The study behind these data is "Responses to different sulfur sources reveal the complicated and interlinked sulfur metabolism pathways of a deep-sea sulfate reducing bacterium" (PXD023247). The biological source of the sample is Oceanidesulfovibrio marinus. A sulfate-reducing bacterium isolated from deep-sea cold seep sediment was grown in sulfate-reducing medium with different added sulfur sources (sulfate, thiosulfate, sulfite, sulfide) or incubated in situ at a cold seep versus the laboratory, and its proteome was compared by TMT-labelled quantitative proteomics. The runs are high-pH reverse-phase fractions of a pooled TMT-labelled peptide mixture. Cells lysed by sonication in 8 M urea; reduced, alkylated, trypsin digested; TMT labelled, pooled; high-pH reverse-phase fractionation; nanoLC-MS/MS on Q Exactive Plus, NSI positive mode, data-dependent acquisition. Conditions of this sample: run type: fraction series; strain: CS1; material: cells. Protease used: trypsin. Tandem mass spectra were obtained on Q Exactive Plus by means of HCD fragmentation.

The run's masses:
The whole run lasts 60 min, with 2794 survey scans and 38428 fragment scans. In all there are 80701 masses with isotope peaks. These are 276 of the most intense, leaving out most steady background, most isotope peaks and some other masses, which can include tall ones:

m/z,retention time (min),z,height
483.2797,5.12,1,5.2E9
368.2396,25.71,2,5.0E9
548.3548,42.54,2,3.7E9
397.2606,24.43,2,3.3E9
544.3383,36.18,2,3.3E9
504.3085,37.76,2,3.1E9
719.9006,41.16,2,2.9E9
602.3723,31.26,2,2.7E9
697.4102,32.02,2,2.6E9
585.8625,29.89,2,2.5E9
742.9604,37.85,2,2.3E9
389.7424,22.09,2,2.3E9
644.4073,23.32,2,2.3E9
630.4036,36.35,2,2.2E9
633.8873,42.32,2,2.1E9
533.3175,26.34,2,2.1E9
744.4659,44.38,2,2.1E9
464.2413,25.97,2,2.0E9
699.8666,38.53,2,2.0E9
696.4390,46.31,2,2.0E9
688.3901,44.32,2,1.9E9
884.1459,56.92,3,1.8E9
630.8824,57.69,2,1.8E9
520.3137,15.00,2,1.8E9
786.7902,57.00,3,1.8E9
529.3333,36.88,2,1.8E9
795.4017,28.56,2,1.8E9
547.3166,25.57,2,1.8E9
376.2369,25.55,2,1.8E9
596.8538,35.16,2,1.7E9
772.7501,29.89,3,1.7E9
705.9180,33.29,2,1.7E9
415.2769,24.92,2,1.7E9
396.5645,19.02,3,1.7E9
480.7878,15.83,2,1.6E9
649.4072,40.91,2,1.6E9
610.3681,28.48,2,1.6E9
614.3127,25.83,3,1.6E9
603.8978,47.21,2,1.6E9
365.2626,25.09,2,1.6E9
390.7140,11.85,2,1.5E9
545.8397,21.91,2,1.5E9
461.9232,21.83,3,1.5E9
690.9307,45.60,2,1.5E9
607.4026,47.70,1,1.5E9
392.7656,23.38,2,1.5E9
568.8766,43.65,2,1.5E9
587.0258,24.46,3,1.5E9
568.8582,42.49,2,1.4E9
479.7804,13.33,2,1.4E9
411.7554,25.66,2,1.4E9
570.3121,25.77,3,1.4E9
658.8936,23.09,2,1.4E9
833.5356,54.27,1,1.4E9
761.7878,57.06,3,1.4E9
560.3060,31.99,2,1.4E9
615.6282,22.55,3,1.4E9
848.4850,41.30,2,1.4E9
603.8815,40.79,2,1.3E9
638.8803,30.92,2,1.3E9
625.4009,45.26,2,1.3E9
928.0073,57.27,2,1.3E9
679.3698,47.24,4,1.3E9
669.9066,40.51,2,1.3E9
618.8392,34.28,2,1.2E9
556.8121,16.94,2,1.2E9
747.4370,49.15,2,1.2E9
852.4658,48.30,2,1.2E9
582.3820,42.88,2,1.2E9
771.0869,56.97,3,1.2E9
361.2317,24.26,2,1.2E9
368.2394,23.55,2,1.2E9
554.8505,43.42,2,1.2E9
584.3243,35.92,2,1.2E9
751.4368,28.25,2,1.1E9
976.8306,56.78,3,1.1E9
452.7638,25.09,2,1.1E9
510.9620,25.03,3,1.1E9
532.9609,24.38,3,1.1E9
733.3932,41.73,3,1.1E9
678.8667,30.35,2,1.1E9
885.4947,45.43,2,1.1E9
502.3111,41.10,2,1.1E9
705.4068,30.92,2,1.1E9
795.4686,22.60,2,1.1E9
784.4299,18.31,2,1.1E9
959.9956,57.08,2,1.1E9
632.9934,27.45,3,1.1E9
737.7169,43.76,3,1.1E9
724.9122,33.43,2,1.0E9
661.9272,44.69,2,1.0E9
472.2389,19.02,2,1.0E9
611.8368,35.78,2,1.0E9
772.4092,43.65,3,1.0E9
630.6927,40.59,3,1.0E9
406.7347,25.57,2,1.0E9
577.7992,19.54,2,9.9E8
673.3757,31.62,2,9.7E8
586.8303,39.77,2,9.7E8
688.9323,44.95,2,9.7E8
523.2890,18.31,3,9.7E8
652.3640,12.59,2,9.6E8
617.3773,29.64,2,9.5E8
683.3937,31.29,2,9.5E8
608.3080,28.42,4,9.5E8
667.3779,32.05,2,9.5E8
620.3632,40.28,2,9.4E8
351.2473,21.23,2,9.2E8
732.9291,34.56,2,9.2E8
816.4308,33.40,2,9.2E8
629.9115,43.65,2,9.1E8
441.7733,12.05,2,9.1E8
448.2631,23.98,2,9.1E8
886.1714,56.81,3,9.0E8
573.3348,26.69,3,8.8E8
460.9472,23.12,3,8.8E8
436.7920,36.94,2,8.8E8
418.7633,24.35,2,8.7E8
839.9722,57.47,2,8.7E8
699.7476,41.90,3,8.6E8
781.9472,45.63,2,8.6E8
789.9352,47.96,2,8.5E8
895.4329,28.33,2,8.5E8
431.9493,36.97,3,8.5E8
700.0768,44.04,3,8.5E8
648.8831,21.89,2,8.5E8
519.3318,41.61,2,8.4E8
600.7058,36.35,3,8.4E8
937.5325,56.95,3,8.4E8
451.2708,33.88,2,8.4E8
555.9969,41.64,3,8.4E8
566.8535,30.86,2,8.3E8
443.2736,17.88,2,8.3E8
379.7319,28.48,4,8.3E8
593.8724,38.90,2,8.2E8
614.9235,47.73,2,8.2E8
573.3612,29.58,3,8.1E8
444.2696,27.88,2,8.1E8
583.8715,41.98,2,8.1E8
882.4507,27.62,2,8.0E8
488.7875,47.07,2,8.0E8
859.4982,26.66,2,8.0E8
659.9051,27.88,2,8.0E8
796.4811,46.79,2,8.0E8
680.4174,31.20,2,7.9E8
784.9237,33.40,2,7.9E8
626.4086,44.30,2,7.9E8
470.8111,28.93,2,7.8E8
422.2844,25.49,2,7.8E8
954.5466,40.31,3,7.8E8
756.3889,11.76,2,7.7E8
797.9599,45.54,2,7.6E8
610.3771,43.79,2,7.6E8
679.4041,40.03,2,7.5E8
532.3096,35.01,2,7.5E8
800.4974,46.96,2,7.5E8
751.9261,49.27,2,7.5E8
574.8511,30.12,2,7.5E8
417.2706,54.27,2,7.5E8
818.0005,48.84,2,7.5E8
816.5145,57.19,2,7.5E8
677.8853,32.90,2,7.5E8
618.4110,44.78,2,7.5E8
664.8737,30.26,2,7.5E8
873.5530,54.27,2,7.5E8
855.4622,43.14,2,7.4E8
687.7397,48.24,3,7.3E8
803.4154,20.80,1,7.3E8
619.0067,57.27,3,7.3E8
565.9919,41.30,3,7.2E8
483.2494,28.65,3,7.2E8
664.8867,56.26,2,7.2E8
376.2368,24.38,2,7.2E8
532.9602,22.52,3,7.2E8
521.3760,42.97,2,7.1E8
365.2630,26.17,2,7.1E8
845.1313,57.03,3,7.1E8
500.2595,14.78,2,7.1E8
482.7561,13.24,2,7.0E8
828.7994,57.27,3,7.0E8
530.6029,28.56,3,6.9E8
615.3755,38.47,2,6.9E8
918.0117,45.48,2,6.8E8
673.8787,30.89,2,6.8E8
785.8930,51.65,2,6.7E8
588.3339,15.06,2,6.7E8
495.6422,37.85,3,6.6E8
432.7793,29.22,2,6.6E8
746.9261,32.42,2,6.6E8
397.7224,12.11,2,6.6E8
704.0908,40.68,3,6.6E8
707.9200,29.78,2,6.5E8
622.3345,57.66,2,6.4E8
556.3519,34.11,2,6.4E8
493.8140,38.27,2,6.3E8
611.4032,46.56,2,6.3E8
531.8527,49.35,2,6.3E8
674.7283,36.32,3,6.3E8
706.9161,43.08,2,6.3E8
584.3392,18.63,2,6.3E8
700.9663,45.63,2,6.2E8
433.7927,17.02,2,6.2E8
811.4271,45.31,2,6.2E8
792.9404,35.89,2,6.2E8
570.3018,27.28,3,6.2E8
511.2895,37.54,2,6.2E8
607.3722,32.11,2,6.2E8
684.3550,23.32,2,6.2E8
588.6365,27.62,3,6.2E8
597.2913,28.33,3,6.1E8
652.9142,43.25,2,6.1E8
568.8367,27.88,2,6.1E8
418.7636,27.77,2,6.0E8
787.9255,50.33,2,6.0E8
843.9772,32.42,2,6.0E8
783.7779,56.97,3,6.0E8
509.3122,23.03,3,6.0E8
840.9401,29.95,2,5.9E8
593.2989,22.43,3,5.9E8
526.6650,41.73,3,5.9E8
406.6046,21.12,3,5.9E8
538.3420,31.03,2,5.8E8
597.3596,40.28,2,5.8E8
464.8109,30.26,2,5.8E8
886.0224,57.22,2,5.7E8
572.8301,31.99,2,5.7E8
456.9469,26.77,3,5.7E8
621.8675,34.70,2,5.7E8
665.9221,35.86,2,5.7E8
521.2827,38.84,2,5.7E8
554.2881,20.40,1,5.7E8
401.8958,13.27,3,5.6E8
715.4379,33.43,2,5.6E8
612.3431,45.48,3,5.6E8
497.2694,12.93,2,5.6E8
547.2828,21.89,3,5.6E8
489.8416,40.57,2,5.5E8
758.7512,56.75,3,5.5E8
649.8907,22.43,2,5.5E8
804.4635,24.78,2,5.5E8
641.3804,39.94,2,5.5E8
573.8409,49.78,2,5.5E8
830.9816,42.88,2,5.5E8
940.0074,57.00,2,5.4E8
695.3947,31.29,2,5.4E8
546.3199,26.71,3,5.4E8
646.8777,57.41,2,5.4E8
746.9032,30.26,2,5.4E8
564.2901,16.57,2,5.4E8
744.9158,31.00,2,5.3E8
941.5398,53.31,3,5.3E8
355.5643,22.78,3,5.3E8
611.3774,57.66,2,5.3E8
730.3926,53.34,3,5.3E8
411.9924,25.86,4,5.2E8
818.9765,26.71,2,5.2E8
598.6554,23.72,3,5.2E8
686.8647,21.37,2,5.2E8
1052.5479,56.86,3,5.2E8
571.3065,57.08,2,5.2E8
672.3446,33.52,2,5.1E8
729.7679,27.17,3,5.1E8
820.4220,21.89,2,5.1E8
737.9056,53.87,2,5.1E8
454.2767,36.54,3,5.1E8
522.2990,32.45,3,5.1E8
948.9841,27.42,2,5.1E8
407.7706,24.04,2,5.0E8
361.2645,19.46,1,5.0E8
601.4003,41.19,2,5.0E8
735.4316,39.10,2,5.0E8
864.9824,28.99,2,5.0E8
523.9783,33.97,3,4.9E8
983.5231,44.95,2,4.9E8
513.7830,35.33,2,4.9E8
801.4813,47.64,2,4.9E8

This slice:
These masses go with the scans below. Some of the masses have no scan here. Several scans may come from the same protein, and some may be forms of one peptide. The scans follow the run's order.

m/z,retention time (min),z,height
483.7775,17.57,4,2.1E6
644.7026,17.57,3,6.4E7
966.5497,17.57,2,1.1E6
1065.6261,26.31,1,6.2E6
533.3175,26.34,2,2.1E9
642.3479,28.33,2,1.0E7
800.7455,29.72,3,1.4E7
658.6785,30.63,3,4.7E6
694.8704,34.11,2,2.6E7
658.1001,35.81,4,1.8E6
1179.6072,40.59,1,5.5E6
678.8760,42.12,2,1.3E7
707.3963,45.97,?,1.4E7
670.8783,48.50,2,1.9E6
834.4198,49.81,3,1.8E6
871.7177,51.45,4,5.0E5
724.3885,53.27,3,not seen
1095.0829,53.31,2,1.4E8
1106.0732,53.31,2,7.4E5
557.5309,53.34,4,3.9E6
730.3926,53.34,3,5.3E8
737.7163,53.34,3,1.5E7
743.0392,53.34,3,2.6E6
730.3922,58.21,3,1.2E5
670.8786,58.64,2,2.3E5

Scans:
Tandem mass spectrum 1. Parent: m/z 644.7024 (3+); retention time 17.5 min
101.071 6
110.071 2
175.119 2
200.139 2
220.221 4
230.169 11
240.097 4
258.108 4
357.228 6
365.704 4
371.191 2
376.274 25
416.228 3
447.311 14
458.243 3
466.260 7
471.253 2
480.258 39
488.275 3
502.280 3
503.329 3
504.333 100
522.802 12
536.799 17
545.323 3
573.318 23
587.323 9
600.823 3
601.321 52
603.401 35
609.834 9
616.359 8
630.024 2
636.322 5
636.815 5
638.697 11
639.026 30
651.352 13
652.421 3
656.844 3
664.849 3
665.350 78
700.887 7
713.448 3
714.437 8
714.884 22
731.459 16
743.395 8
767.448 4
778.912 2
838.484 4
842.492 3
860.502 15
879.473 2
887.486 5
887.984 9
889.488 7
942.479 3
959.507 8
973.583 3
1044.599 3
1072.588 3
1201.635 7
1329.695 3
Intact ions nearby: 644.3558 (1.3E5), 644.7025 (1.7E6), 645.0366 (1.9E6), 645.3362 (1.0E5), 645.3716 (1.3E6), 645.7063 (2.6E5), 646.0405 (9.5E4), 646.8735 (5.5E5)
Rank 1: [+229.1629]-RQSETQIEQVGAK[+229.1629]
Reliability: 99%
Not ruled out: none close
From: Ketol-acid reductoisomerase (NADP(+)) (ilvC, A0A6P1ZGI2)
Peak identities: 504.333 -> y3 | 665.350 -> b9^2 | 601.321 -> b8^2 | 480.258 -> b6^2 | 603.401 -> y4 | 639.026 -> precursor-17^3 | 376.274 -> y1 | 714.884 -> b10^2 | 536.799 -> b7^2 | 731.459 -> y5 | 860.502 -> y6 | 447.311 -> y2 | 230.169 -> intact tag | 638.697 -> precursor-18^3 | 743.395 -> b11^2 | 714.437 -> y5-17 | 959.507 -> b6 | 1201.635 -> b8 | 700.887 -> y11-18^2 | 101.071 -> imm. Q | 365.704 -> b4^2 | 258.108 -> internal EQ | 240.097 -> internal EQ-18 | 942.479 -> b6-17 | 416.228 -> b5^2 | 1329.695 -> b9 | 973.583 -> y7 | 1044.599 -> a7 | 842.492 -> y6-18 | 1072.588 -> b7 | 778.912 -> b12^2 | 371.191 -> internal QIE | 471.253 -> b6-18^2

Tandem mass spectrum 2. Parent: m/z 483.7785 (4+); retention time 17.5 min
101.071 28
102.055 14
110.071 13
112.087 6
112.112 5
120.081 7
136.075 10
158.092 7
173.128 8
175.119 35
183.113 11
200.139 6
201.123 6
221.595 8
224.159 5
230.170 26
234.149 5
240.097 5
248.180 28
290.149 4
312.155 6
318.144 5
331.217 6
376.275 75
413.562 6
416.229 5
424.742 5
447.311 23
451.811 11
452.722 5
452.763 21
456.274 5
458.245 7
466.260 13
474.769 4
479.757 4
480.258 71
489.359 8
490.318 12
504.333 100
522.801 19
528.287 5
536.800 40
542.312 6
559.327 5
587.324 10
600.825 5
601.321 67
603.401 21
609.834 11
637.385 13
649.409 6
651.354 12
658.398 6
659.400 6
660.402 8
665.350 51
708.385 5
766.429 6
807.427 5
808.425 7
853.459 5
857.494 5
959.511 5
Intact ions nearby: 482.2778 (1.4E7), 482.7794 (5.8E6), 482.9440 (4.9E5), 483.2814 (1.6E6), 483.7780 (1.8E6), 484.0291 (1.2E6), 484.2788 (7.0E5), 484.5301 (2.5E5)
Same neutral mass as scan 1, at another charge and at about the same time. Shared peaks include that scan's b6^2, b7^2, b8^2, b9^2, y1, y2, y3 and y4.
Rank 1: [+229.1629]-RQSETQIEQVGAK[+229.1629]
Reliability: 99%
Not ruled out: none close
From: Ketol-acid reductoisomerase (NADP(+)) (ilvC, A0A6P1ZGI2)
Peak identities: 504.333 -> y3 | 376.275 -> y1 | 480.258 -> b6^2 | 601.321 -> b8^2 | 665.350 -> b9^2 | 536.800 -> b7^2 | 101.071 -> imm. Q | 230.170 -> intact tag | 447.311 -> y2 | 603.401 -> y4 | 102.055 -> imm. E | 112.087 -> imm. R-17 | 416.229 -> b5^2 | 224.159 -> y2^2 | 959.511 -> b6 | 528.287 -> b7-17^2

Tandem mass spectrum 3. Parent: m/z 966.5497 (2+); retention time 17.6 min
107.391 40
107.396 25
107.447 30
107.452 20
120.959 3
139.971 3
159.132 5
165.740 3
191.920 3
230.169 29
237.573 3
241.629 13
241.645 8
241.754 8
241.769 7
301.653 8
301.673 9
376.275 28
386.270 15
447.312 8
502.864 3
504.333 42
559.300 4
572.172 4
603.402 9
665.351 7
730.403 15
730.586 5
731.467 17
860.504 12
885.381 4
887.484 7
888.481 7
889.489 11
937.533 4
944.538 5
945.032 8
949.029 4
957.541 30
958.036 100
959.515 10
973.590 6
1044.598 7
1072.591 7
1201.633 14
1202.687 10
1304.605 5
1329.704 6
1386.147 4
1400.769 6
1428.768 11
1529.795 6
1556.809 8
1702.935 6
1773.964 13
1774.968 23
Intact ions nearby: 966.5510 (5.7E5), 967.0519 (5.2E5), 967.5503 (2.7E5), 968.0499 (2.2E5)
The same neutral mass as scan 2, at another charge and at about the same time. The peaks in common include that scan's b6, b9^2, y1, y2, y3 and y4.
Rank 1: [+229.1629]-RQSETQIEQVGAK[+229.1629]
Reliability: 99%
Not ruled out: none close
From: Ketol-acid reductoisomerase (NADP(+)) (ilvC, A0A6P1ZGI2)
Peak identities: 958.036 -> precursor-17^2 | 504.333 -> y3 | 957.541 -> precursor-18^2 | 230.169 -> intact tag | 376.275 -> y1 | 731.467 -> y5 | 386.270 -> b1 | 730.403 -> b4 | 1201.633 -> b8 | 860.504 -> y6 | 1428.768 -> b10 | 1202.687 -> y9 | 959.515 -> b6 | 603.402 -> y4 | 1556.809 -> b12 | 447.312 -> y2 | 1072.591 -> b7 | 1044.598 -> a7 | 665.351 -> b9^2 | 1329.704 -> b9 | 973.590 -> y7 | 1529.795 -> y12-17 | 1400.769 -> y11-18

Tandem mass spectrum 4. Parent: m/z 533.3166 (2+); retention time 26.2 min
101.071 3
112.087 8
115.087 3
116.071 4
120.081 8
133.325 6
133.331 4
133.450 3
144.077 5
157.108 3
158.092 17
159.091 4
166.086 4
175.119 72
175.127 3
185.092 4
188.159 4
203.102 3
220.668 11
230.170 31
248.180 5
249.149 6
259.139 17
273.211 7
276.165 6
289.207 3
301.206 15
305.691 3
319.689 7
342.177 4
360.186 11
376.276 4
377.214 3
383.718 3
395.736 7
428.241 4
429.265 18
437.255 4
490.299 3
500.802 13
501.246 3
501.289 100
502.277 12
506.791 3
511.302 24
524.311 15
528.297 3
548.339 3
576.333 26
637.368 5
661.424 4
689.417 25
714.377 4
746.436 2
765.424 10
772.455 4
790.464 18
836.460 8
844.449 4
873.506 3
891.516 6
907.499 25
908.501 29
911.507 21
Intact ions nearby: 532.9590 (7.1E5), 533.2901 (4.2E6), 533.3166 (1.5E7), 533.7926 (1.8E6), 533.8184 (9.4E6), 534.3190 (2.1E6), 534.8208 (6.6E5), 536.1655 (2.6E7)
Rank 1: [+229.1629]-AQFLTTR
Reliability: 99%
Not ruled out: none close
From: Ketol-acid reductoisomerase (NADP(+)) (ilvC, A0A6P1ZGI2)
Peak identities: 175.119 -> y1 | 230.170 -> intact tag | 576.333 -> b3 | 689.417 -> b4 | 790.464 -> b5 | 429.265 -> b2 | 158.092 -> y1-17 | 259.139 -> y2-17 | 524.311 -> precursor-18^2 | 301.206 -> b1 | 360.186 -> y3-17 | 765.424 -> y6 | 112.087 -> imm. R-17 | 120.081 -> imm. F | 273.211 -> a1 | 891.516 -> b6 | 276.165 -> y2 | 637.368 -> y5 | 772.455 -> b5-18 | 185.092 -> internal TT-18 | 661.424 -> a4 | 548.339 -> a3 | 203.102 -> internal TT | 377.214 -> y3 | 101.071 -> imm. Q | 157.108 -> y1-18 | 873.506 -> b6-18 | 490.299 -> y4

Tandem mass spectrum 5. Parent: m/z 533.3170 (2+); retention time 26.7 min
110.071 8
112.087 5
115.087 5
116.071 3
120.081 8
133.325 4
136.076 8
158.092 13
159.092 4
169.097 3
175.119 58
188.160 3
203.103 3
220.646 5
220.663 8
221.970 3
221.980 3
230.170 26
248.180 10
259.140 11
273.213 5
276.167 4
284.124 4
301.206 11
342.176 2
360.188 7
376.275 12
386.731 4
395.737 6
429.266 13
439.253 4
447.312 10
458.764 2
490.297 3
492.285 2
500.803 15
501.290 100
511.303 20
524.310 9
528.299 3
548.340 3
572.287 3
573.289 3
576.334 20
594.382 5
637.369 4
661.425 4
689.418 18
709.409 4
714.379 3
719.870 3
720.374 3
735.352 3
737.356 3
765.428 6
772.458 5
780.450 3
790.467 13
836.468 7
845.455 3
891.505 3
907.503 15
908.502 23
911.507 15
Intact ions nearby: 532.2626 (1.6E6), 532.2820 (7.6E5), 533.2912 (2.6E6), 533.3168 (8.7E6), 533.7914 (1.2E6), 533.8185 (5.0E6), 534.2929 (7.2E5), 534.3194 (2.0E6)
Same precursor as scan 4. The peaks in common include scan 4's b4, b5, b6, y1, y2, y4, y5 and y6.
Rank 1: [+229.1629]-AQFLTTR
Reliability: 99%
Not ruled out: none close
From: Ketol-acid reductoisomerase (NADP(+)) (ilvC, A0A6P1ZGI2)
Peak identities: 175.119 -> y1 | 230.170 -> intact tag | 576.334 -> b3 | 689.418 -> b4 | 158.092 -> y1-17 | 429.266 -> b2 | 790.467 -> b5 | 301.206 -> b1 | 259.140 -> y2-17 | 524.310 -> precursor-18^2 | 120.081 -> imm. F | 360.188 -> y3-17 | 765.428 -> y6 | 273.213 -> a1 | 112.087 -> imm. R-17 | 772.458 -> b5-18 | 637.369 -> y5 | 276.167 -> y2 | 661.425 -> a4 | 548.340 -> a3 | 490.297 -> y4 | 891.505 -> b6

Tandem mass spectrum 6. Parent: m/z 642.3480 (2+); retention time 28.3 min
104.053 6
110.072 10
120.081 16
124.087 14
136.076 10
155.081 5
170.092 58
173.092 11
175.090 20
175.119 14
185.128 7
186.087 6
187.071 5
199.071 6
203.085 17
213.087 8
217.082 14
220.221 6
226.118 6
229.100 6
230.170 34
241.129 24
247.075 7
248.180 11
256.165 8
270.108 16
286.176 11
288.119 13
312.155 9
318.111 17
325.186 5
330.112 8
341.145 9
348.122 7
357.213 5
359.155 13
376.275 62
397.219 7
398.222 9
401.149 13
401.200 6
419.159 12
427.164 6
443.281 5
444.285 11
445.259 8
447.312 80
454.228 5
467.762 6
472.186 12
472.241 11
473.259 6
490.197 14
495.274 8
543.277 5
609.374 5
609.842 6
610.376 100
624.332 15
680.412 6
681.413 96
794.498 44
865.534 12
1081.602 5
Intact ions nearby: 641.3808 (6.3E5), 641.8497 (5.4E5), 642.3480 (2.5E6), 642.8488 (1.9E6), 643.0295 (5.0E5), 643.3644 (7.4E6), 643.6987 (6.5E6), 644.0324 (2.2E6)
Rank 1: AMDTALAYAK[+229.1629]
Reliability: 99%
Not ruled out: none close
From: Ketol-acid reductoisomerase (NADP(+)) (ilvC, A0A6P1ZGI2)
Peak identities: 610.376 -> y3 | 681.413 -> y4 | 447.312 -> y2 | 376.275 -> y1 | 794.498 -> y5 | 230.170 -> intact tag | 175.090 -> a2 | 318.111 -> b3 | 203.085 -> b2 | 270.108 -> internal DTA-18 | 490.197 -> b5 | 217.082 -> internal DT | 288.119 -> internal DTA | 401.149 -> b4-18 | 472.186 -> b5-18 | 865.534 -> y6 | 419.159 -> b4 | 173.092 -> internal TA | 286.176 -> internal TAL | 136.076 -> imm. Y | 256.165 -> internal ALA | 330.112 -> internal MDT-18 | 185.128 -> internal AL | 348.122 -> internal MDT | 247.075 -> internal MD | 401.200 -> internal DTAL | 199.071 -> internal DT-18 | 104.053 -> imm. M | 155.081 -> internal TA-18 | 1081.602 -> y8 | 357.213 -> internal TALA

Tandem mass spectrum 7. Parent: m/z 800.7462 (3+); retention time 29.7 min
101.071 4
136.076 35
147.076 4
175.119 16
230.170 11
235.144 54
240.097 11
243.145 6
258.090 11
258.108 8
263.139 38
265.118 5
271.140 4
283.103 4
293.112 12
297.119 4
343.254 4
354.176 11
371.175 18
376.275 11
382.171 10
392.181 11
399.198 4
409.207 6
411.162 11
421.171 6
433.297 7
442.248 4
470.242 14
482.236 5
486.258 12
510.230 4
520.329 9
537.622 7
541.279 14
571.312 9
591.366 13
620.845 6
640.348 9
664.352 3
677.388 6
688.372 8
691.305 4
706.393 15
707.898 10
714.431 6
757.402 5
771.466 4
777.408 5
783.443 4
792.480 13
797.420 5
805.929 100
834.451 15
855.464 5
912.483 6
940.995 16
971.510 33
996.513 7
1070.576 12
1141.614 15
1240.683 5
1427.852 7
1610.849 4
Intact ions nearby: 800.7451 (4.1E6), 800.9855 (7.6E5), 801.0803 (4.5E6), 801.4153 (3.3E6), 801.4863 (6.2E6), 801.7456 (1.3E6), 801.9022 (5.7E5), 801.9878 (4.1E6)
Rank 1: VYEQGGGVPC[+57.0215]LVAVHQDASGK[+229.1629]
Reliability: 99%
Not ruled out: none close
From: Ketol-acid reductoisomerase (NADP(+)) (ilvC, A0A6P1ZGI2)
Peak identities: 805.929 -> y13^2 | 235.144 -> a2 | 263.139 -> b2 | 136.076 -> imm. Y | 971.510 -> y7 | 371.175 -> internal PC[+57.0215]L | 940.995 -> y17^2 | 1141.614 -> y9 | 706.393 -> y5 | 834.451 -> y6 | 470.242 -> internal VPC[+57.0215]L | 541.279 -> internal PC[+57.0215]LVA | 591.366 -> y4 | 293.112 -> internal YE | 486.258 -> y7^2 | 1070.576 -> y8 | 240.097 -> internal EQ-18 | 230.170 -> intact tag | 258.090 -> internal PC[+57.0215] | 376.275 -> y1 | 392.181 -> b3 | 520.329 -> y3 | 640.348 -> internal PC[+57.0215]LVAV | 571.312 -> y9^2 | 258.108 -> internal EQ | 433.297 -> y2 | 996.513 -> y18-17^2 | 421.171 -> internal YEQ | 912.483 -> y16^2 | 620.845 -> y10^2 | 677.388 -> y11^2 | 1240.683 -> y10 | 797.420 -> y13-17^2 | 855.464 -> y14^2 | 757.402 -> y12^2 | 265.118 -> internal YE-28 | 271.140 -> internal GGGV | 1610.849 -> y13 | 101.071 -> imm. Q | 691.305 -> b7

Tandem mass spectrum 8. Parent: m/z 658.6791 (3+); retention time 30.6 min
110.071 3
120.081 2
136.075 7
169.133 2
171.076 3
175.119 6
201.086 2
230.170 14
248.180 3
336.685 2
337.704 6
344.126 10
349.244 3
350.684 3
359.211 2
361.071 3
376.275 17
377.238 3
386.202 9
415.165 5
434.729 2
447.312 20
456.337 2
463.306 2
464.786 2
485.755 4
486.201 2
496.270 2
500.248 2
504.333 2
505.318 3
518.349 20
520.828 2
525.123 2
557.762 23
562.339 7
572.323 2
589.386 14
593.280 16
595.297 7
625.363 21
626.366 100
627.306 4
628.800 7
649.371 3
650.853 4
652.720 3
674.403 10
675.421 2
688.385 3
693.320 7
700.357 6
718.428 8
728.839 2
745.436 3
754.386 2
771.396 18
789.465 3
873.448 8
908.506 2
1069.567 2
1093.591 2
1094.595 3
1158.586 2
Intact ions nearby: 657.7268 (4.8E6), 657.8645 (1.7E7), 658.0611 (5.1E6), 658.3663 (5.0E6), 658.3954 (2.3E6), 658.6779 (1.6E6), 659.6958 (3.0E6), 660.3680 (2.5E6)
Rank 1: [+229.1629]-EHGFAPMDAAEAAAK[+229.1629]
Reliability: 99%
Not ruled out: none close
From: Ketol-acid reductoisomerase (NADP(+)) (ilvC, A0A6P1ZGI2)
Peak identities: 557.762 -> b8^2 | 447.312 -> y2 | 518.349 -> y3 | 771.396 -> b5 | 376.275 -> y1 | 593.280 -> b9^2 | 230.170 -> intact tag | 589.386 -> y4 | 344.126 -> internal PMD | 386.202 -> b5^2 | 718.428 -> y5 | 628.800 -> b10^2 | 693.320 -> b11^2 | 700.357 -> b4 | 415.165 -> internal APMD | 350.684 -> b4^2 | 789.465 -> y6 | 110.071 -> imm. H | 496.270 -> b2 | 201.086 -> internal AE | 500.248 -> b7^2 | 486.201 -> internal PMDAA | 359.211 -> b1 | 434.729 -> b6^2 | 120.081 -> imm. F | 728.839 -> b12^2

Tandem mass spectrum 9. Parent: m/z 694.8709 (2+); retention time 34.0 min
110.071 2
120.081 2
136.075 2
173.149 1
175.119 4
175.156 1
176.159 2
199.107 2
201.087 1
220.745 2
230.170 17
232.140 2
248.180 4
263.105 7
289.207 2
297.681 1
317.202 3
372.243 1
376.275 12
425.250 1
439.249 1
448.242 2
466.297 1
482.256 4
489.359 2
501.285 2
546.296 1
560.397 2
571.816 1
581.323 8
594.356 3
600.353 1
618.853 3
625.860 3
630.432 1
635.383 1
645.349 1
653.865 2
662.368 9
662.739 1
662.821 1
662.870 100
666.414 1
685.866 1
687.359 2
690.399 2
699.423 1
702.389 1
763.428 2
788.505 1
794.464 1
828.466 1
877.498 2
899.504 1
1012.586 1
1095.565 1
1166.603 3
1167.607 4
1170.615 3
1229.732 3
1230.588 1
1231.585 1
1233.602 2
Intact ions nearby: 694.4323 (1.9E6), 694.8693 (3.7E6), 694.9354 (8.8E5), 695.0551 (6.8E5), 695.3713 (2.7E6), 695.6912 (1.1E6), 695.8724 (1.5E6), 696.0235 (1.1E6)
Rank 1: [+229.1629]-SMM[+15.9949]SW[+31.9898]LK[+229.1629]
Reliability: 40%
Not ruled out: none close
From: Ketol-acid reductoisomerase (NADP(+)) (ilvC, A0A6P1ZGI2), if the peptide is right
Peak identities: 662.870 -> precursor-64^2 | 230.170 -> intact tag | 376.275 -> y1 | 317.202 -> b1 | 489.359 -> y2 | 690.399 -> y3-17 | 448.242 -> b2 | 289.207 -> a1 | 877.498 -> y5-64 | 685.866 -> precursor-18^2 | 794.464 -> y4

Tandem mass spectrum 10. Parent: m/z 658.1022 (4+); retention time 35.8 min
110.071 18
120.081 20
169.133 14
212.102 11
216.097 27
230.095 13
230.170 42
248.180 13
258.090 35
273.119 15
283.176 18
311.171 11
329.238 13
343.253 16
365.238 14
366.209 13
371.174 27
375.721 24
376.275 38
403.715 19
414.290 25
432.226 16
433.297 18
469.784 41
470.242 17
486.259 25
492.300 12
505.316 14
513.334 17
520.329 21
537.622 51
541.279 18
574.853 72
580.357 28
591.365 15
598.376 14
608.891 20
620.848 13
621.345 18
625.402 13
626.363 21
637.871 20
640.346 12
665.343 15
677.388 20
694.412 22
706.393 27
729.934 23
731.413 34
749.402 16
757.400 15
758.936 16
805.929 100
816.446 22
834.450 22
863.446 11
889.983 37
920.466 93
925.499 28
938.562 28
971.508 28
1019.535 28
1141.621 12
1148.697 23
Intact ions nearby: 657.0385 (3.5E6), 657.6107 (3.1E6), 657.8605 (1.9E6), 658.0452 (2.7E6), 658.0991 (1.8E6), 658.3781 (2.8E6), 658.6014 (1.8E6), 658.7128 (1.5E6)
Relative to scan 7, the neutral mass is about 229.16 Da heavier. Recurring here: scan 7's y6, y7, y7^2, y9, y10^2, y11^2, y12^2 and y13^2. Shifted by that mass: that scan's b2 to 492.300, b3 to 621.345, b7 to 920.466.
Rank 1: [+229.1629]-VYEQGGGVPC[+57.0215]LVAVHQDASGK[+229.1629]
Reliability: 99%
Not ruled out: none close
From: Ketol-acid reductoisomerase (NADP(+)) (ilvC, A0A6P1ZGI2)
Peak identities: 805.929 -> y13^2 | 920.466 -> b7 | 537.622 -> y13^3 | 230.170 -> intact tag | 376.275 -> y1 | 258.090 -> internal PC[+57.0215] | 971.508 -> y7 | 1019.535 -> b8 | 216.097 -> internal ASG | 706.393 -> y5 | 371.174 -> internal PC[+57.0215]L | 486.259 -> y7^2 | 816.446 -> y6-18 | 834.450 -> y6 | 520.329 -> y3 | 677.388 -> y11^2 | 110.071 -> imm. H | 621.345 -> b3 | 541.279 -> internal PC[+57.0215]LVA | 433.297 -> y2 | 470.242 -> internal VPC[+57.0215]L | 749.402 -> b4 | 591.365 -> y4 | 757.400 -> y12^2 | 230.095 -> internal PC[+57.0215]-28 | 620.848 -> y10^2 | 329.238 -> b1 | 1141.621 -> y9 | 640.346 -> internal PC[+57.0215]LVAV | 492.300 -> b2 | 863.446 -> b6 | 311.171 -> internal GGVP

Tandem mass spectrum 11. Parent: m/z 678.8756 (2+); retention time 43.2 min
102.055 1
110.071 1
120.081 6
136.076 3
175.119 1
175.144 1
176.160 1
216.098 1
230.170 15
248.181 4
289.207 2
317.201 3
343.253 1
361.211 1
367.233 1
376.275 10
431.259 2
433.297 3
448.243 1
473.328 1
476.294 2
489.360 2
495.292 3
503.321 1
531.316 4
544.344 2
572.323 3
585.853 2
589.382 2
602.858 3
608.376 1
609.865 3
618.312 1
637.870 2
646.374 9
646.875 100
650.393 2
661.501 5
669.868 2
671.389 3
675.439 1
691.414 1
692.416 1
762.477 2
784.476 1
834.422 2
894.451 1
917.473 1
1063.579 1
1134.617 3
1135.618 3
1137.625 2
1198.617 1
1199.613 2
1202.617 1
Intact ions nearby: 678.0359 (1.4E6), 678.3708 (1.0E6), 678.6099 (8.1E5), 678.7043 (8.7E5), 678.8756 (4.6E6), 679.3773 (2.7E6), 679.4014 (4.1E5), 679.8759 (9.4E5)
Rank 1: [+229.1629]-SMM[+15.9949]SWLK[+229.1629]
Reliability: 90%
Not ruled out: none close
From: Ketol-acid reductoisomerase (NADP(+)) (ilvC, A0A6P1ZGI2)
Peak identities: 646.875 -> precursor-64^2 | 230.170 -> intact tag | 376.275 -> y1 | 317.201 -> b1 | 489.360 -> y2 | 669.868 -> precursor-18^2 | 289.207 -> a1 | 762.477 -> y4 | 675.439 -> y3 | 917.473 -> b6-64 | 448.243 -> b2 | 618.312 -> b4-64

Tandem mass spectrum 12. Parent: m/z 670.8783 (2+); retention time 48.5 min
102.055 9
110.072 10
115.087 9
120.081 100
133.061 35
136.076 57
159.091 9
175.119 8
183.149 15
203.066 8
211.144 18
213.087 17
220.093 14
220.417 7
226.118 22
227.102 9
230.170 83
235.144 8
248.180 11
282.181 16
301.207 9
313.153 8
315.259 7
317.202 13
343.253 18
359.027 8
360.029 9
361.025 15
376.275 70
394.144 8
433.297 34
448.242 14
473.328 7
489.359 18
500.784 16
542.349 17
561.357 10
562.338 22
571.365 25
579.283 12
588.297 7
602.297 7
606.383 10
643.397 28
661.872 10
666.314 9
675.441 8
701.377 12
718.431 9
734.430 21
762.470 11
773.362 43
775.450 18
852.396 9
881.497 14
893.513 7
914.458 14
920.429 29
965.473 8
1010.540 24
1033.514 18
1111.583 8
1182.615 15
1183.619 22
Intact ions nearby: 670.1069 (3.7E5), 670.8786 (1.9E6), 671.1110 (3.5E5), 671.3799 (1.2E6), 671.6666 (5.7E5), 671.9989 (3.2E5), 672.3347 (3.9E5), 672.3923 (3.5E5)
Against scan 11, the neutral mass is about 15.99 Da lighter. Recurring here: scan 11's b1, b2, y1, y2, y3 and y4.
Rank 1: [+229.1629]-SMMSWLK[+229.1629]
Reliability: 99%
Not ruled out: none close
From: Ketol-acid reductoisomerase (NADP(+)) (ilvC, A0A6P1ZGI2)
Peak identities: 230.170 -> intact tag | 376.275 -> y1 | 489.359 -> y2 | 448.242 -> b2 | 317.202 -> b1 | 579.283 -> b3 | 762.470 -> y4 | 661.872 -> precursor-18^2 | 852.396 -> b5 | 666.314 -> b4 | 159.091 -> imm. W | 965.473 -> b6 | 675.441 -> y3 | 893.513 -> y5
Apparently also in the isolation window: [+229.1629]-NNEADFIYVEPLASSN, 3+, precursor 671.33. Ions: 133.061 -> y1 | 220.093 -> y2 | 588.297 -> y6 | 773.362 -> b5 | 920.429 -> b6 | 1033.514 -> b7

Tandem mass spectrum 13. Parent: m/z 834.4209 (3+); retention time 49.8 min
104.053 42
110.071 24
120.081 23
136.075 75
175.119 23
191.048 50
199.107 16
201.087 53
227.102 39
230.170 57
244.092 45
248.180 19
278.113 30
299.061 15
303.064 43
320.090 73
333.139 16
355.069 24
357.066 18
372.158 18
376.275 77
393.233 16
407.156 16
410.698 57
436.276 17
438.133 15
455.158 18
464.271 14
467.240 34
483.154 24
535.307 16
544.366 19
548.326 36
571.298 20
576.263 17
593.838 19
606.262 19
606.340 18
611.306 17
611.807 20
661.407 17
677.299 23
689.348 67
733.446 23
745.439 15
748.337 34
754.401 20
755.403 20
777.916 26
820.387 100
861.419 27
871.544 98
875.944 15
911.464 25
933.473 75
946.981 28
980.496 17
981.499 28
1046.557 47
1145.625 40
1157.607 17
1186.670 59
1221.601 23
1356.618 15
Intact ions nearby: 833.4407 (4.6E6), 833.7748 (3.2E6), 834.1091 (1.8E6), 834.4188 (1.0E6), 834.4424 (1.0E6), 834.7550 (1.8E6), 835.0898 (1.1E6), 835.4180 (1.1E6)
Rank 1: [+229.1629]-ADC[+57.0215]IMILVPDQHQAAIYNEA
Reliability: 99%
Not ruled out: none close
From: Ketol-acid reductoisomerase (NADP(+)) (ilvC, A0A6P1ZGI2)
Peak identities: 820.387 -> b5 | 933.473 -> b6 | 136.075 -> imm. Y | 689.348 -> b4 | 230.170 -> intact tag | 201.087 -> y2-18 | 1046.557 -> b7 | 104.053 -> imm. M | 1145.625 -> b8 | 946.981 -> b15^2 | 911.464 -> b14^2 | 110.071 -> imm. H | 677.299 -> internal PDQHQA | 606.262 -> internal PDQHQ | 576.263 -> b3 | 333.139 -> y3 | 407.156 -> internal YNE | 875.944 -> b13^2 | 1356.618 -> y12

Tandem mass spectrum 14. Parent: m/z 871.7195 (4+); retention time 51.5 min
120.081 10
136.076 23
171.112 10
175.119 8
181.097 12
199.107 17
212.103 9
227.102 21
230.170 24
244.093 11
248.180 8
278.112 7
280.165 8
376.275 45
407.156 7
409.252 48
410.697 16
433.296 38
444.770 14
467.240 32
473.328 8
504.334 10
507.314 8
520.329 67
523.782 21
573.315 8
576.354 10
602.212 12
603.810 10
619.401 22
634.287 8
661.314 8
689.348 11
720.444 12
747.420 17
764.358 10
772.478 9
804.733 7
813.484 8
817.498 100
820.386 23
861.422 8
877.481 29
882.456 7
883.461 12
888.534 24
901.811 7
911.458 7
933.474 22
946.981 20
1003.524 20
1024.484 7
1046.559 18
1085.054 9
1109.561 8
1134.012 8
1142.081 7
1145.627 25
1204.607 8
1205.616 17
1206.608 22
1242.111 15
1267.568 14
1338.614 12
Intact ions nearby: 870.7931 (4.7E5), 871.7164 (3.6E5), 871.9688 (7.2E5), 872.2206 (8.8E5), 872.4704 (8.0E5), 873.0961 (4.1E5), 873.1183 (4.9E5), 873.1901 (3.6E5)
Compared with scan 13, this peptide measures about 982.61 Da heavier. Shared peaks include that scan's b4, b5, b6, b7, b8, b14^2 and b15^2.
Rank 1: [+229.1629]-ADC[+57.0215]IMILVPDQHQAAIYNEAIAPTVSGK[+229.1629]
Reliability: 99%
Not ruled out: none close
From: Ketol-acid reductoisomerase (NADP(+)) (ilvC, A0A6P1ZGI2)
Peak identities: 817.498 -> y6 | 520.329 -> y3 | 409.252 -> y6^2 | 376.275 -> y1 | 433.296 -> y2 | 1145.627 -> b8 | 888.534 -> y7 | 230.170 -> intact tag | 136.076 -> imm. Y | 820.386 -> b5 | 933.474 -> b6 | 619.401 -> y4 | 1206.608 -> b19^2 | 946.981 -> b15^2 | 1003.524 -> b16^2 | 1046.559 -> b7 | 199.107 -> internal PT | 1242.111 -> b20^2 | 444.770 -> y7^2 | 720.444 -> y5 | 181.097 -> internal PT-18 | 689.348 -> b4 | 244.093 -> internal DQ | 171.112 -> internal PT-28 | 1085.054 -> b17^2 | 278.112 -> internal YN | 407.156 -> internal YNE | 911.458 -> b14^2 | 1142.081 -> b18^2

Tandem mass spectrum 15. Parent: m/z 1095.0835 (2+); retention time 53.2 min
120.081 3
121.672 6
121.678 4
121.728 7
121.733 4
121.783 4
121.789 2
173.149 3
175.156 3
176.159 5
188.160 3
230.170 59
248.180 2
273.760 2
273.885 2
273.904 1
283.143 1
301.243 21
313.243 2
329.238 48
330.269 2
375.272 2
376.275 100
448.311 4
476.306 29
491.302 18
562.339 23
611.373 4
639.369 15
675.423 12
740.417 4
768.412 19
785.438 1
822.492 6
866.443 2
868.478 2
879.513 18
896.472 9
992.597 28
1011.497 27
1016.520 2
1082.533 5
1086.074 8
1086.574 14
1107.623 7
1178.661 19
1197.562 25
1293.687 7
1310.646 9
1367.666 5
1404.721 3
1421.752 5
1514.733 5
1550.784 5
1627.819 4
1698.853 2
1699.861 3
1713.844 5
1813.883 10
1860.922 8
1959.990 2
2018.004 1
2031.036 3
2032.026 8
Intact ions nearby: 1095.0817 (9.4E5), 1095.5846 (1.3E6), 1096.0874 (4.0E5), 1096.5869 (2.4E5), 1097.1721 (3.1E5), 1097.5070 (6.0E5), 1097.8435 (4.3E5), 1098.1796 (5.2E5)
Rank 1: [+229.1629]-VFYEQDADLGFLADK[+229.1629]
Reliability: 99%
Not ruled out: none close
From: Ketol-acid reductoisomerase (NADP(+)) (ilvC, A0A6P1ZGI2)
Peak identities: 376.275 -> y1 | 230.170 -> intact tag | 329.238 -> b1 | 476.306 -> b2 | 992.597 -> y7 | 1011.497 -> b6 | 1197.562 -> b8 | 562.339 -> y3 | 301.243 -> a1 | 768.412 -> b4 | 1178.661 -> y9 | 491.302 -> y2 | 879.513 -> y6 | 639.369 -> b3 | 1086.574 -> precursor-17^2 | 675.423 -> y4 | 1813.883 -> b14 | 896.472 -> b5 | 1310.646 -> b9 | 1086.074 -> precursor-18^2 | 1860.922 -> y14 | 1107.623 -> y8 | 1293.687 -> y10 | 822.492 -> y5 | 1421.752 -> y11 | 1550.784 -> y12 | 1082.533 -> b7 | 1514.733 -> b11 | 1367.666 -> b10 | 1713.844 -> y13 | 1627.819 -> b12 | 611.373 -> a3 | 448.311 -> a2 | 740.417 -> a4 | 1404.721 -> y11-17 | 1699.861 -> b13 13C | 120.081 -> imm. F | 1698.853 -> b13 | 868.478 -> a5

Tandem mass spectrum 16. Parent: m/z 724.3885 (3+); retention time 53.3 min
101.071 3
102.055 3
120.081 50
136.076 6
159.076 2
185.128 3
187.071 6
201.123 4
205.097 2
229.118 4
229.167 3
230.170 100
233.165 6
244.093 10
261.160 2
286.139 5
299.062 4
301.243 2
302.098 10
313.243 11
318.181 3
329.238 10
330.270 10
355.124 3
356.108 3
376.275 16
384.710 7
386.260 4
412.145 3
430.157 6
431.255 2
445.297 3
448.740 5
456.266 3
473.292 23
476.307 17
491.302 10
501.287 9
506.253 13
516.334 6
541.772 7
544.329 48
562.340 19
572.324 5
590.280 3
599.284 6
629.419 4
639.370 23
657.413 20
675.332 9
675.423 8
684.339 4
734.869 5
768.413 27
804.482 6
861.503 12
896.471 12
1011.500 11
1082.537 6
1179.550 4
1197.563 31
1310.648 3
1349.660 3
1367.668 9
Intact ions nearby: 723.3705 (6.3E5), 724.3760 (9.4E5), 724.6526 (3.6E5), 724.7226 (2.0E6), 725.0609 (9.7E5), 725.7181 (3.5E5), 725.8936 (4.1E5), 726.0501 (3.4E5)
Rank 1: no peptide assigned

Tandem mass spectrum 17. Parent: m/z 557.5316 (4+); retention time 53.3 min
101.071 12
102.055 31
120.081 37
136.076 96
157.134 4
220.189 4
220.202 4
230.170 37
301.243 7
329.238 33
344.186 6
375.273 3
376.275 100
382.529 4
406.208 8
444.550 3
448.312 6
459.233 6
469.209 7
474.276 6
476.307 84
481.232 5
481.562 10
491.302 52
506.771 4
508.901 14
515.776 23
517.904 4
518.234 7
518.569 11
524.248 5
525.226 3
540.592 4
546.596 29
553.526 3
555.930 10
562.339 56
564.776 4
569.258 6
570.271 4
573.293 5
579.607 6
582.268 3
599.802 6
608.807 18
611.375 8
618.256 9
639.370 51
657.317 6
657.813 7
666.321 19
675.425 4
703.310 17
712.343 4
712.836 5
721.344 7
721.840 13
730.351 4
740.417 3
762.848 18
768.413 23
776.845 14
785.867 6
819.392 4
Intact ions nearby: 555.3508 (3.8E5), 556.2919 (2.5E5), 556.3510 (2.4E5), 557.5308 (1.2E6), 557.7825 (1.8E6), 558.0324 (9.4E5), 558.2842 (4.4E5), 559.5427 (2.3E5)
Rank 1: unknown

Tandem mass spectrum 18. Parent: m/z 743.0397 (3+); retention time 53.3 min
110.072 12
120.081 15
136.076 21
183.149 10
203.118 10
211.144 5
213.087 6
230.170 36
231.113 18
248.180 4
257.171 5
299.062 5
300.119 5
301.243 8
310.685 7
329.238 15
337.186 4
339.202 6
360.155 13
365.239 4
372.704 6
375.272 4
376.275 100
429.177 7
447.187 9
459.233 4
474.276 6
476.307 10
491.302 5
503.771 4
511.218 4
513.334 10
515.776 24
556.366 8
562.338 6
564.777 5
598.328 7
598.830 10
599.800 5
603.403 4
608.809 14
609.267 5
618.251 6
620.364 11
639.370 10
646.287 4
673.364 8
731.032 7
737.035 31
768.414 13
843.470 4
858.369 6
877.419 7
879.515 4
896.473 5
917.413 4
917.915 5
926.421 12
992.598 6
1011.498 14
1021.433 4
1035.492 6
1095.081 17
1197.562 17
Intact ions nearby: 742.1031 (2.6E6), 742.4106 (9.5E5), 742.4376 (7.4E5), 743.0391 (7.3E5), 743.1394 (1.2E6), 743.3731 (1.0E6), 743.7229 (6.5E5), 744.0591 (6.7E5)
Compared with scan 15, the neutral mass is about 37.94 Da heavier. The peaks in common include scan 15's b4, b5, b6, y1, y2, y3, y6 and y7.
Rank 1: [+229.1629]-VFYEQDADLGFLADK[+229.1629] + a calcium ion in place of two protons (+37.947 Da) (site open)
Reliability: 90%
Not ruled out: none close
From: Ketol-acid reductoisomerase (NADP(+)) (ilvC, A0A6P1ZGI2)
Peak identities: 376.275 -> y1 | 230.170 -> intact tag | 737.035 -> precursor-18^3 | 136.076 -> imm. Y | 329.238 -> b1 | 120.081 -> imm. F | 608.809 -> y9^2 | 1011.498 -> b6 | 768.414 -> b4 | 476.307 -> b2 | 639.370 -> b3 | 301.243 -> a1 | 562.338 -> y3 | 474.276 -> y2-17 | 992.598 -> y7 | 599.800 -> y9-18^2 | 491.302 -> y2 | 564.777 -> y8-17^2 | 896.473 -> b5 | 879.515 -> y6

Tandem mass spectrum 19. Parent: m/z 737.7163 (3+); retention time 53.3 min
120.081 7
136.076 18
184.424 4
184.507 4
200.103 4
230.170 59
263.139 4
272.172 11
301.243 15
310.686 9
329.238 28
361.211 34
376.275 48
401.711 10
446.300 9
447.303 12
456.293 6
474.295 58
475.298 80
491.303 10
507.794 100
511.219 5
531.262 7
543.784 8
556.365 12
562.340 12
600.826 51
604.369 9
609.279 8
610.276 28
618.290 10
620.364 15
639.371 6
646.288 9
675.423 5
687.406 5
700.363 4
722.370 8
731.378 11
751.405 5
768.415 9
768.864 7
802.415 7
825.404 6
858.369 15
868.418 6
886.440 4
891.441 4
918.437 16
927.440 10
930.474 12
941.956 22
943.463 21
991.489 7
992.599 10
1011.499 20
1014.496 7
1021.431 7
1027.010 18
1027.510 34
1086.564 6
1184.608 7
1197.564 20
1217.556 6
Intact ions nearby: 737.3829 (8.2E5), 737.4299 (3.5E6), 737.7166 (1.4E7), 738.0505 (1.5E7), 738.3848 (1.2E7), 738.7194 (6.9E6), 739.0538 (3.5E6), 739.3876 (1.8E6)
Compared with scan 15, this peptide measures about 21.97 Da heavier. Recurring here: scan 15's b3, b4, b6, y1, y2, y3, y4 and y7.
Rank 1: [+229.1629]-VFYEQDADLGFLADK[+229.1629] plus a sodium ion in place of a proton (+21.982 Da), site not determined
Reliability: 90%
Not ruled out: none close
From: Ketol-acid reductoisomerase (NADP(+)) (ilvC, A0A6P1ZGI2)
Peak identities: 230.170 -> intact tag | 600.826 -> y9^2 | 376.275 -> y1 | 329.238 -> b1 | 941.956 -> y14^2 | 1011.499 -> b6 | 136.076 -> imm. Y | 301.243 -> a1 | 562.340 -> y3 | 992.599 -> y7 | 491.303 -> y2 | 768.415 -> b4 | 722.370 -> y11^2 | 120.081 -> imm. F | 639.371 -> b3 | 868.418 -> y13^2 | 675.423 -> y4

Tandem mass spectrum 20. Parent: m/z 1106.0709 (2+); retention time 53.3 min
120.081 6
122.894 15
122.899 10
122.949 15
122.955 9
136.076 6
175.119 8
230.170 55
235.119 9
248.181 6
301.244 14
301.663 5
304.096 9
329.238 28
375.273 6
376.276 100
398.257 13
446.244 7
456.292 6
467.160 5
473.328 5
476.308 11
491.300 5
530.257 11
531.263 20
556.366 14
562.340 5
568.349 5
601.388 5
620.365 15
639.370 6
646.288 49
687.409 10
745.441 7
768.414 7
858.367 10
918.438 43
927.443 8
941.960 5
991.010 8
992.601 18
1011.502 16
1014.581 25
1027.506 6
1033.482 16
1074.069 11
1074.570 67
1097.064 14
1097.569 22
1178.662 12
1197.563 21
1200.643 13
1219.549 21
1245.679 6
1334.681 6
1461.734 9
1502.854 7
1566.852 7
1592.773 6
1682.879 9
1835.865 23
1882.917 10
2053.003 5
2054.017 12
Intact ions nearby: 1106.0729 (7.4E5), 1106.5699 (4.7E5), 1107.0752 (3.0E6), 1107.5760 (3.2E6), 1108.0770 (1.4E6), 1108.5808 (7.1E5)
Same neutral mass as scan 19, at another charge and at about the same time. A modification may sit on another residue here, which would move the fragments between the two sites. Recurring here: scan 19's b1, b3, y1, y2, y3, y7 and y14^2.
Rank 1: [+229.1629]-VFYEQDADLGFLADK[+229.1629] + a sodium ion in place of a proton (+21.982 Da) (site open)
Reliability: 90%
Not ruled out: none close
From: Ketol-acid reductoisomerase (NADP(+)) (ilvC, A0A6P1ZGI2)
Peak identities: 376.276 -> y1 | 230.170 -> intact tag | 329.238 -> b1 | 1835.865 -> b14 | 1097.569 -> precursor-17^2 | 1219.549 -> b8 | 992.601 -> y7 | 1033.482 -> b6 | 1097.064 -> precursor-18^2 | 301.244 -> a1 | 1178.662 -> y9 | 476.308 -> b2 | 1882.917 -> y14 | 120.081 -> imm. F | 639.370 -> b3 | 136.076 -> imm. Y | 491.300 -> y2 | 562.340 -> y3 | 941.960 -> y14^2

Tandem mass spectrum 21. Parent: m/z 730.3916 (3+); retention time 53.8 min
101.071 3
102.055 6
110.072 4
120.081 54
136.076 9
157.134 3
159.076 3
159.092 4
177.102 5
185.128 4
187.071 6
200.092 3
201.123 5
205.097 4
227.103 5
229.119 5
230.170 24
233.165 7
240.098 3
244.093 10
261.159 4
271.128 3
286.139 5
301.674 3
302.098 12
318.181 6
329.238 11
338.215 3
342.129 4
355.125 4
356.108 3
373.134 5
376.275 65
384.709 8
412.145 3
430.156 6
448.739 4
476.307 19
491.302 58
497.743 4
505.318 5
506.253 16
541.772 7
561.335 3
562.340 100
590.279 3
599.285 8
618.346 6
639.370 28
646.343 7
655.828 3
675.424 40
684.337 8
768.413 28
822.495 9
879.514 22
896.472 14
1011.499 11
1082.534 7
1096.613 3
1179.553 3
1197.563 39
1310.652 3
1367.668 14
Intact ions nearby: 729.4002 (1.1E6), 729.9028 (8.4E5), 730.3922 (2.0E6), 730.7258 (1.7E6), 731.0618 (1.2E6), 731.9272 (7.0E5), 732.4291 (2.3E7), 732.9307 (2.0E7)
Same neutral mass as scan 15, in a different charge state. Recurring here: scan 15's b9, b10, y1, y2, y3, y4, y5 and y6.
Rank 1: [+229.1629]-VFYEQDADLGFLADK[+229.1629]
Reliability: 99%
Not ruled out: none close
From: Ketol-acid reductoisomerase (NADP(+)) (ilvC, A0A6P1ZGI2)
Peak identities: 562.340 -> y3 | 376.275 -> y1 | 491.302 -> y2 | 120.081 -> imm. F | 675.424 -> y4 | 1197.563 -> b8 | 639.370 -> b3 | 768.413 -> b4 | 230.170 -> intact tag | 879.514 -> y6 | 476.307 -> b2 | 1367.668 -> b10 | 896.472 -> b5 | 302.098 -> internal DAD | 1011.499 -> b6 | 329.238 -> b1 | 244.093 -> internal QD | 822.495 -> y5 | 136.076 -> imm. Y | 1082.534 -> b7 | 233.165 -> internal FL-28 | 430.156 -> internal QDAD | 318.181 -> internal LGF | 187.071 -> internal DA | 102.055 -> imm. E | 286.139 -> internal DLG | 201.123 -> internal DL-28 | 177.102 -> internal GF-28 | 229.119 -> internal DL | 373.134 -> internal EQD | 205.097 -> internal GF | 185.128 -> internal LA | 355.125 -> internal EQD-18 | 261.159 -> internal FL | 338.215 -> y4^2 | 159.076 -> internal DA-28 | 1179.553 -> b8-18 | 157.134 -> internal LA-28 | 1310.652 -> b9 | 101.071 -> imm. Q

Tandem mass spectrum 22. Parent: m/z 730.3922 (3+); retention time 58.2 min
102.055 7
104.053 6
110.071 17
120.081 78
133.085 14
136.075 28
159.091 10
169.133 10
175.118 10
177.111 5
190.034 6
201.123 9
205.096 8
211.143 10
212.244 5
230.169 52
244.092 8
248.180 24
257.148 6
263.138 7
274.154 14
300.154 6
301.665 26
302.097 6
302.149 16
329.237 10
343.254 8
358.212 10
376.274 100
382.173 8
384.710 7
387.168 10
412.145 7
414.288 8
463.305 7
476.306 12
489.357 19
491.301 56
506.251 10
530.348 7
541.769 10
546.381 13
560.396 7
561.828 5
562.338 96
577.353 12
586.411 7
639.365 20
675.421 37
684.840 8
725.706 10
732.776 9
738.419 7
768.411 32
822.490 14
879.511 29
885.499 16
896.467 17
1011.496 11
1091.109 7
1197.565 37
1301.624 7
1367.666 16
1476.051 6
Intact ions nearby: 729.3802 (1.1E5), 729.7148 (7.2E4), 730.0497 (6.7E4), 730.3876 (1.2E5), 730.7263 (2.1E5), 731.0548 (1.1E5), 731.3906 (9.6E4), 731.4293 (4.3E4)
The same precursor as scan 21, but 4 min later. Shared peaks include scan 21's b8, b10, y1, y2, y3, y4, y5 and y6.
Rank 1: [+229.1629]-VFYEQDADLGFLADK[+229.1629]
Reliability: 99%
Not ruled out: none close
From: Ketol-acid reductoisomerase (NADP(+)) (ilvC, A0A6P1ZGI2)
Peak identities: 376.274 -> y1 | 562.338 -> y3 | 120.081 -> imm. F | 491.301 -> y2 | 230.169 -> intact tag | 1197.565 -> b8 | 675.421 -> y4 | 768.411 -> b4 | 879.511 -> y6 | 136.075 -> imm. Y | 639.365 -> b3 | 896.467 -> b5 | 1367.666 -> b10 | 822.490 -> y5 | 476.306 -> b2 | 1011.496 -> b6 | 329.237 -> b1 | 244.092 -> internal QD | 205.096 -> internal GF | 102.055 -> imm. E | 300.154 -> internal ADL | 302.097 -> internal DAD

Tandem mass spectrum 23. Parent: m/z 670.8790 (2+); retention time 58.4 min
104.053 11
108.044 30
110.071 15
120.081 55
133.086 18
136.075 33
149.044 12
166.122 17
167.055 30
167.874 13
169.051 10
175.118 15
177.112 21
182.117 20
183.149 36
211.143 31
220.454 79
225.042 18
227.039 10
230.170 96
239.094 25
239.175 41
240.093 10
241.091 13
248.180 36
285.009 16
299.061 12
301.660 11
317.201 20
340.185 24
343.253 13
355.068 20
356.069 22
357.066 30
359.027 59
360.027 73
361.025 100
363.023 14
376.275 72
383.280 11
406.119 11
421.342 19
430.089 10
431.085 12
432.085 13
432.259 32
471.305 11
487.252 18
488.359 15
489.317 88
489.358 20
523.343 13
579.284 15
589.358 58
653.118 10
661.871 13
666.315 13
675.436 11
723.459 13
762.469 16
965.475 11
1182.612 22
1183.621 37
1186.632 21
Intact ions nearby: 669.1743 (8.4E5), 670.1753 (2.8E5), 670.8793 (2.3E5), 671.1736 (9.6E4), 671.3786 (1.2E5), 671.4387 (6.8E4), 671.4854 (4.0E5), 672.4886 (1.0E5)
The same precursor as scan 12, but 10 min later. The peaks in common include scan 12's b1, b3, b4, b6, y1, y2, y3 and y4.
Rank 1: [+229.1629]-SMMSWLK[+229.1629]
Reliability: 90%
Not ruled out: none close
From: Ketol-acid reductoisomerase (NADP(+)) (ilvC, A0A6P1ZGI2)
Peak identities: 230.170 -> intact tag | 376.275 -> y1 | 317.201 -> b1 | 489.358 -> y2 | 762.469 -> y4 | 579.284 -> b3 | 666.315 -> b4 | 661.871 -> precursor-18^2 | 965.475 -> b6 | 675.436 -> y3 | 104.053 -> imm. M

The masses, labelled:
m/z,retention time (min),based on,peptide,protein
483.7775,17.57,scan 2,[+229.1629]-RQSETQIEQVGAK[+229.1629],ilvC
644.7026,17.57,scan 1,[+229.1629]-RQSETQIEQVGAK[+229.1629],ilvC
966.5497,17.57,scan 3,[+229.1629]-RQSETQIEQVGAK[+229.1629],ilvC
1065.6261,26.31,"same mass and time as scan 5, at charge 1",[+229.1629]-AQFLTTR,ilvC
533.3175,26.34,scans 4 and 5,[+229.1629]-AQFLTTR,ilvC
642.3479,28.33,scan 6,AMDTALAYAK[+229.1629],ilvC
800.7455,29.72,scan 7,VYEQGGGVPC[+57.0215]LVAVHQDASGK[+229.1629],ilvC
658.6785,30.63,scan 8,[+229.1629]-EHGFAPMDAAEAAAK[+229.1629],ilvC
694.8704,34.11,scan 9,[+229.1629]-SMM[+15.9949]SW[+31.9898]LK[+229.1629] (only a guess),"ilvC, if the peptide is right"
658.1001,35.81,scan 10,[+229.1629]-VYEQGGGVPC[+57.0215]LVAVHQDASGK[+229.1629],ilvC
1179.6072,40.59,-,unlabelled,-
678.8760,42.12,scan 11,[+229.1629]-SMM[+15.9949]SWLK[+229.1629],ilvC
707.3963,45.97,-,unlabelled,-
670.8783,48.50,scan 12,[+229.1629]-SMMSWLK[+229.1629],ilvC
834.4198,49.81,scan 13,[+229.1629]-ADC[+57.0215]IMILVPDQHQAAIYNEA,ilvC
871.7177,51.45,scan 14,[+229.1629]-ADC[+57.0215]IMILVPDQHQAAIYNEAIAPTVSGK[+229.1629],ilvC
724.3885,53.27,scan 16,unlabelled,-
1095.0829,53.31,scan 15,[+229.1629]-VFYEQDADLGFLADK[+229.1629],ilvC
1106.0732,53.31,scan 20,"[+229.1629]-VFYEQDADLGFLADK[+229.1629] plus a sodium ion in place of a proton (+21.982 Da), site not determined",ilvC
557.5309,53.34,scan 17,unlabelled,-
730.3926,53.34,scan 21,[+229.1629]-VFYEQDADLGFLADK[+229.1629],ilvC
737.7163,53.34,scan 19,"[+229.1629]-VFYEQDADLGFLADK[+229.1629] and a sodium ion in place of a proton (+21.982 Da), position not fixed by the fragments",ilvC
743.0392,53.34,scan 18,[+229.1629]-VFYEQDADLGFLADK[+229.1629] with a calcium ion in place of two protons (+37.947 Da); the site is not settled,ilvC
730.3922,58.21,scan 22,[+229.1629]-VFYEQDADLGFLADK[+229.1629],ilvC
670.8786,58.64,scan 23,[+229.1629]-SMMSWLK[+229.1629],ilvC

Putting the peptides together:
- Scans 1, 2, 3, 4, 5, 6, 7, 8, 10, 11, 12, 13, 14, 15, 18, 19, 20, 21, 22 and 23: 9 peptides of Ketol-acid reductoisomerase (NADP(+)) (ilvC, A0A6P1ZGI2). These scans cover residues 3-17, 58-100, 138-168, 298-304, 306-318 and 321-327 of its 328 residues. Scan 9 may belong here too.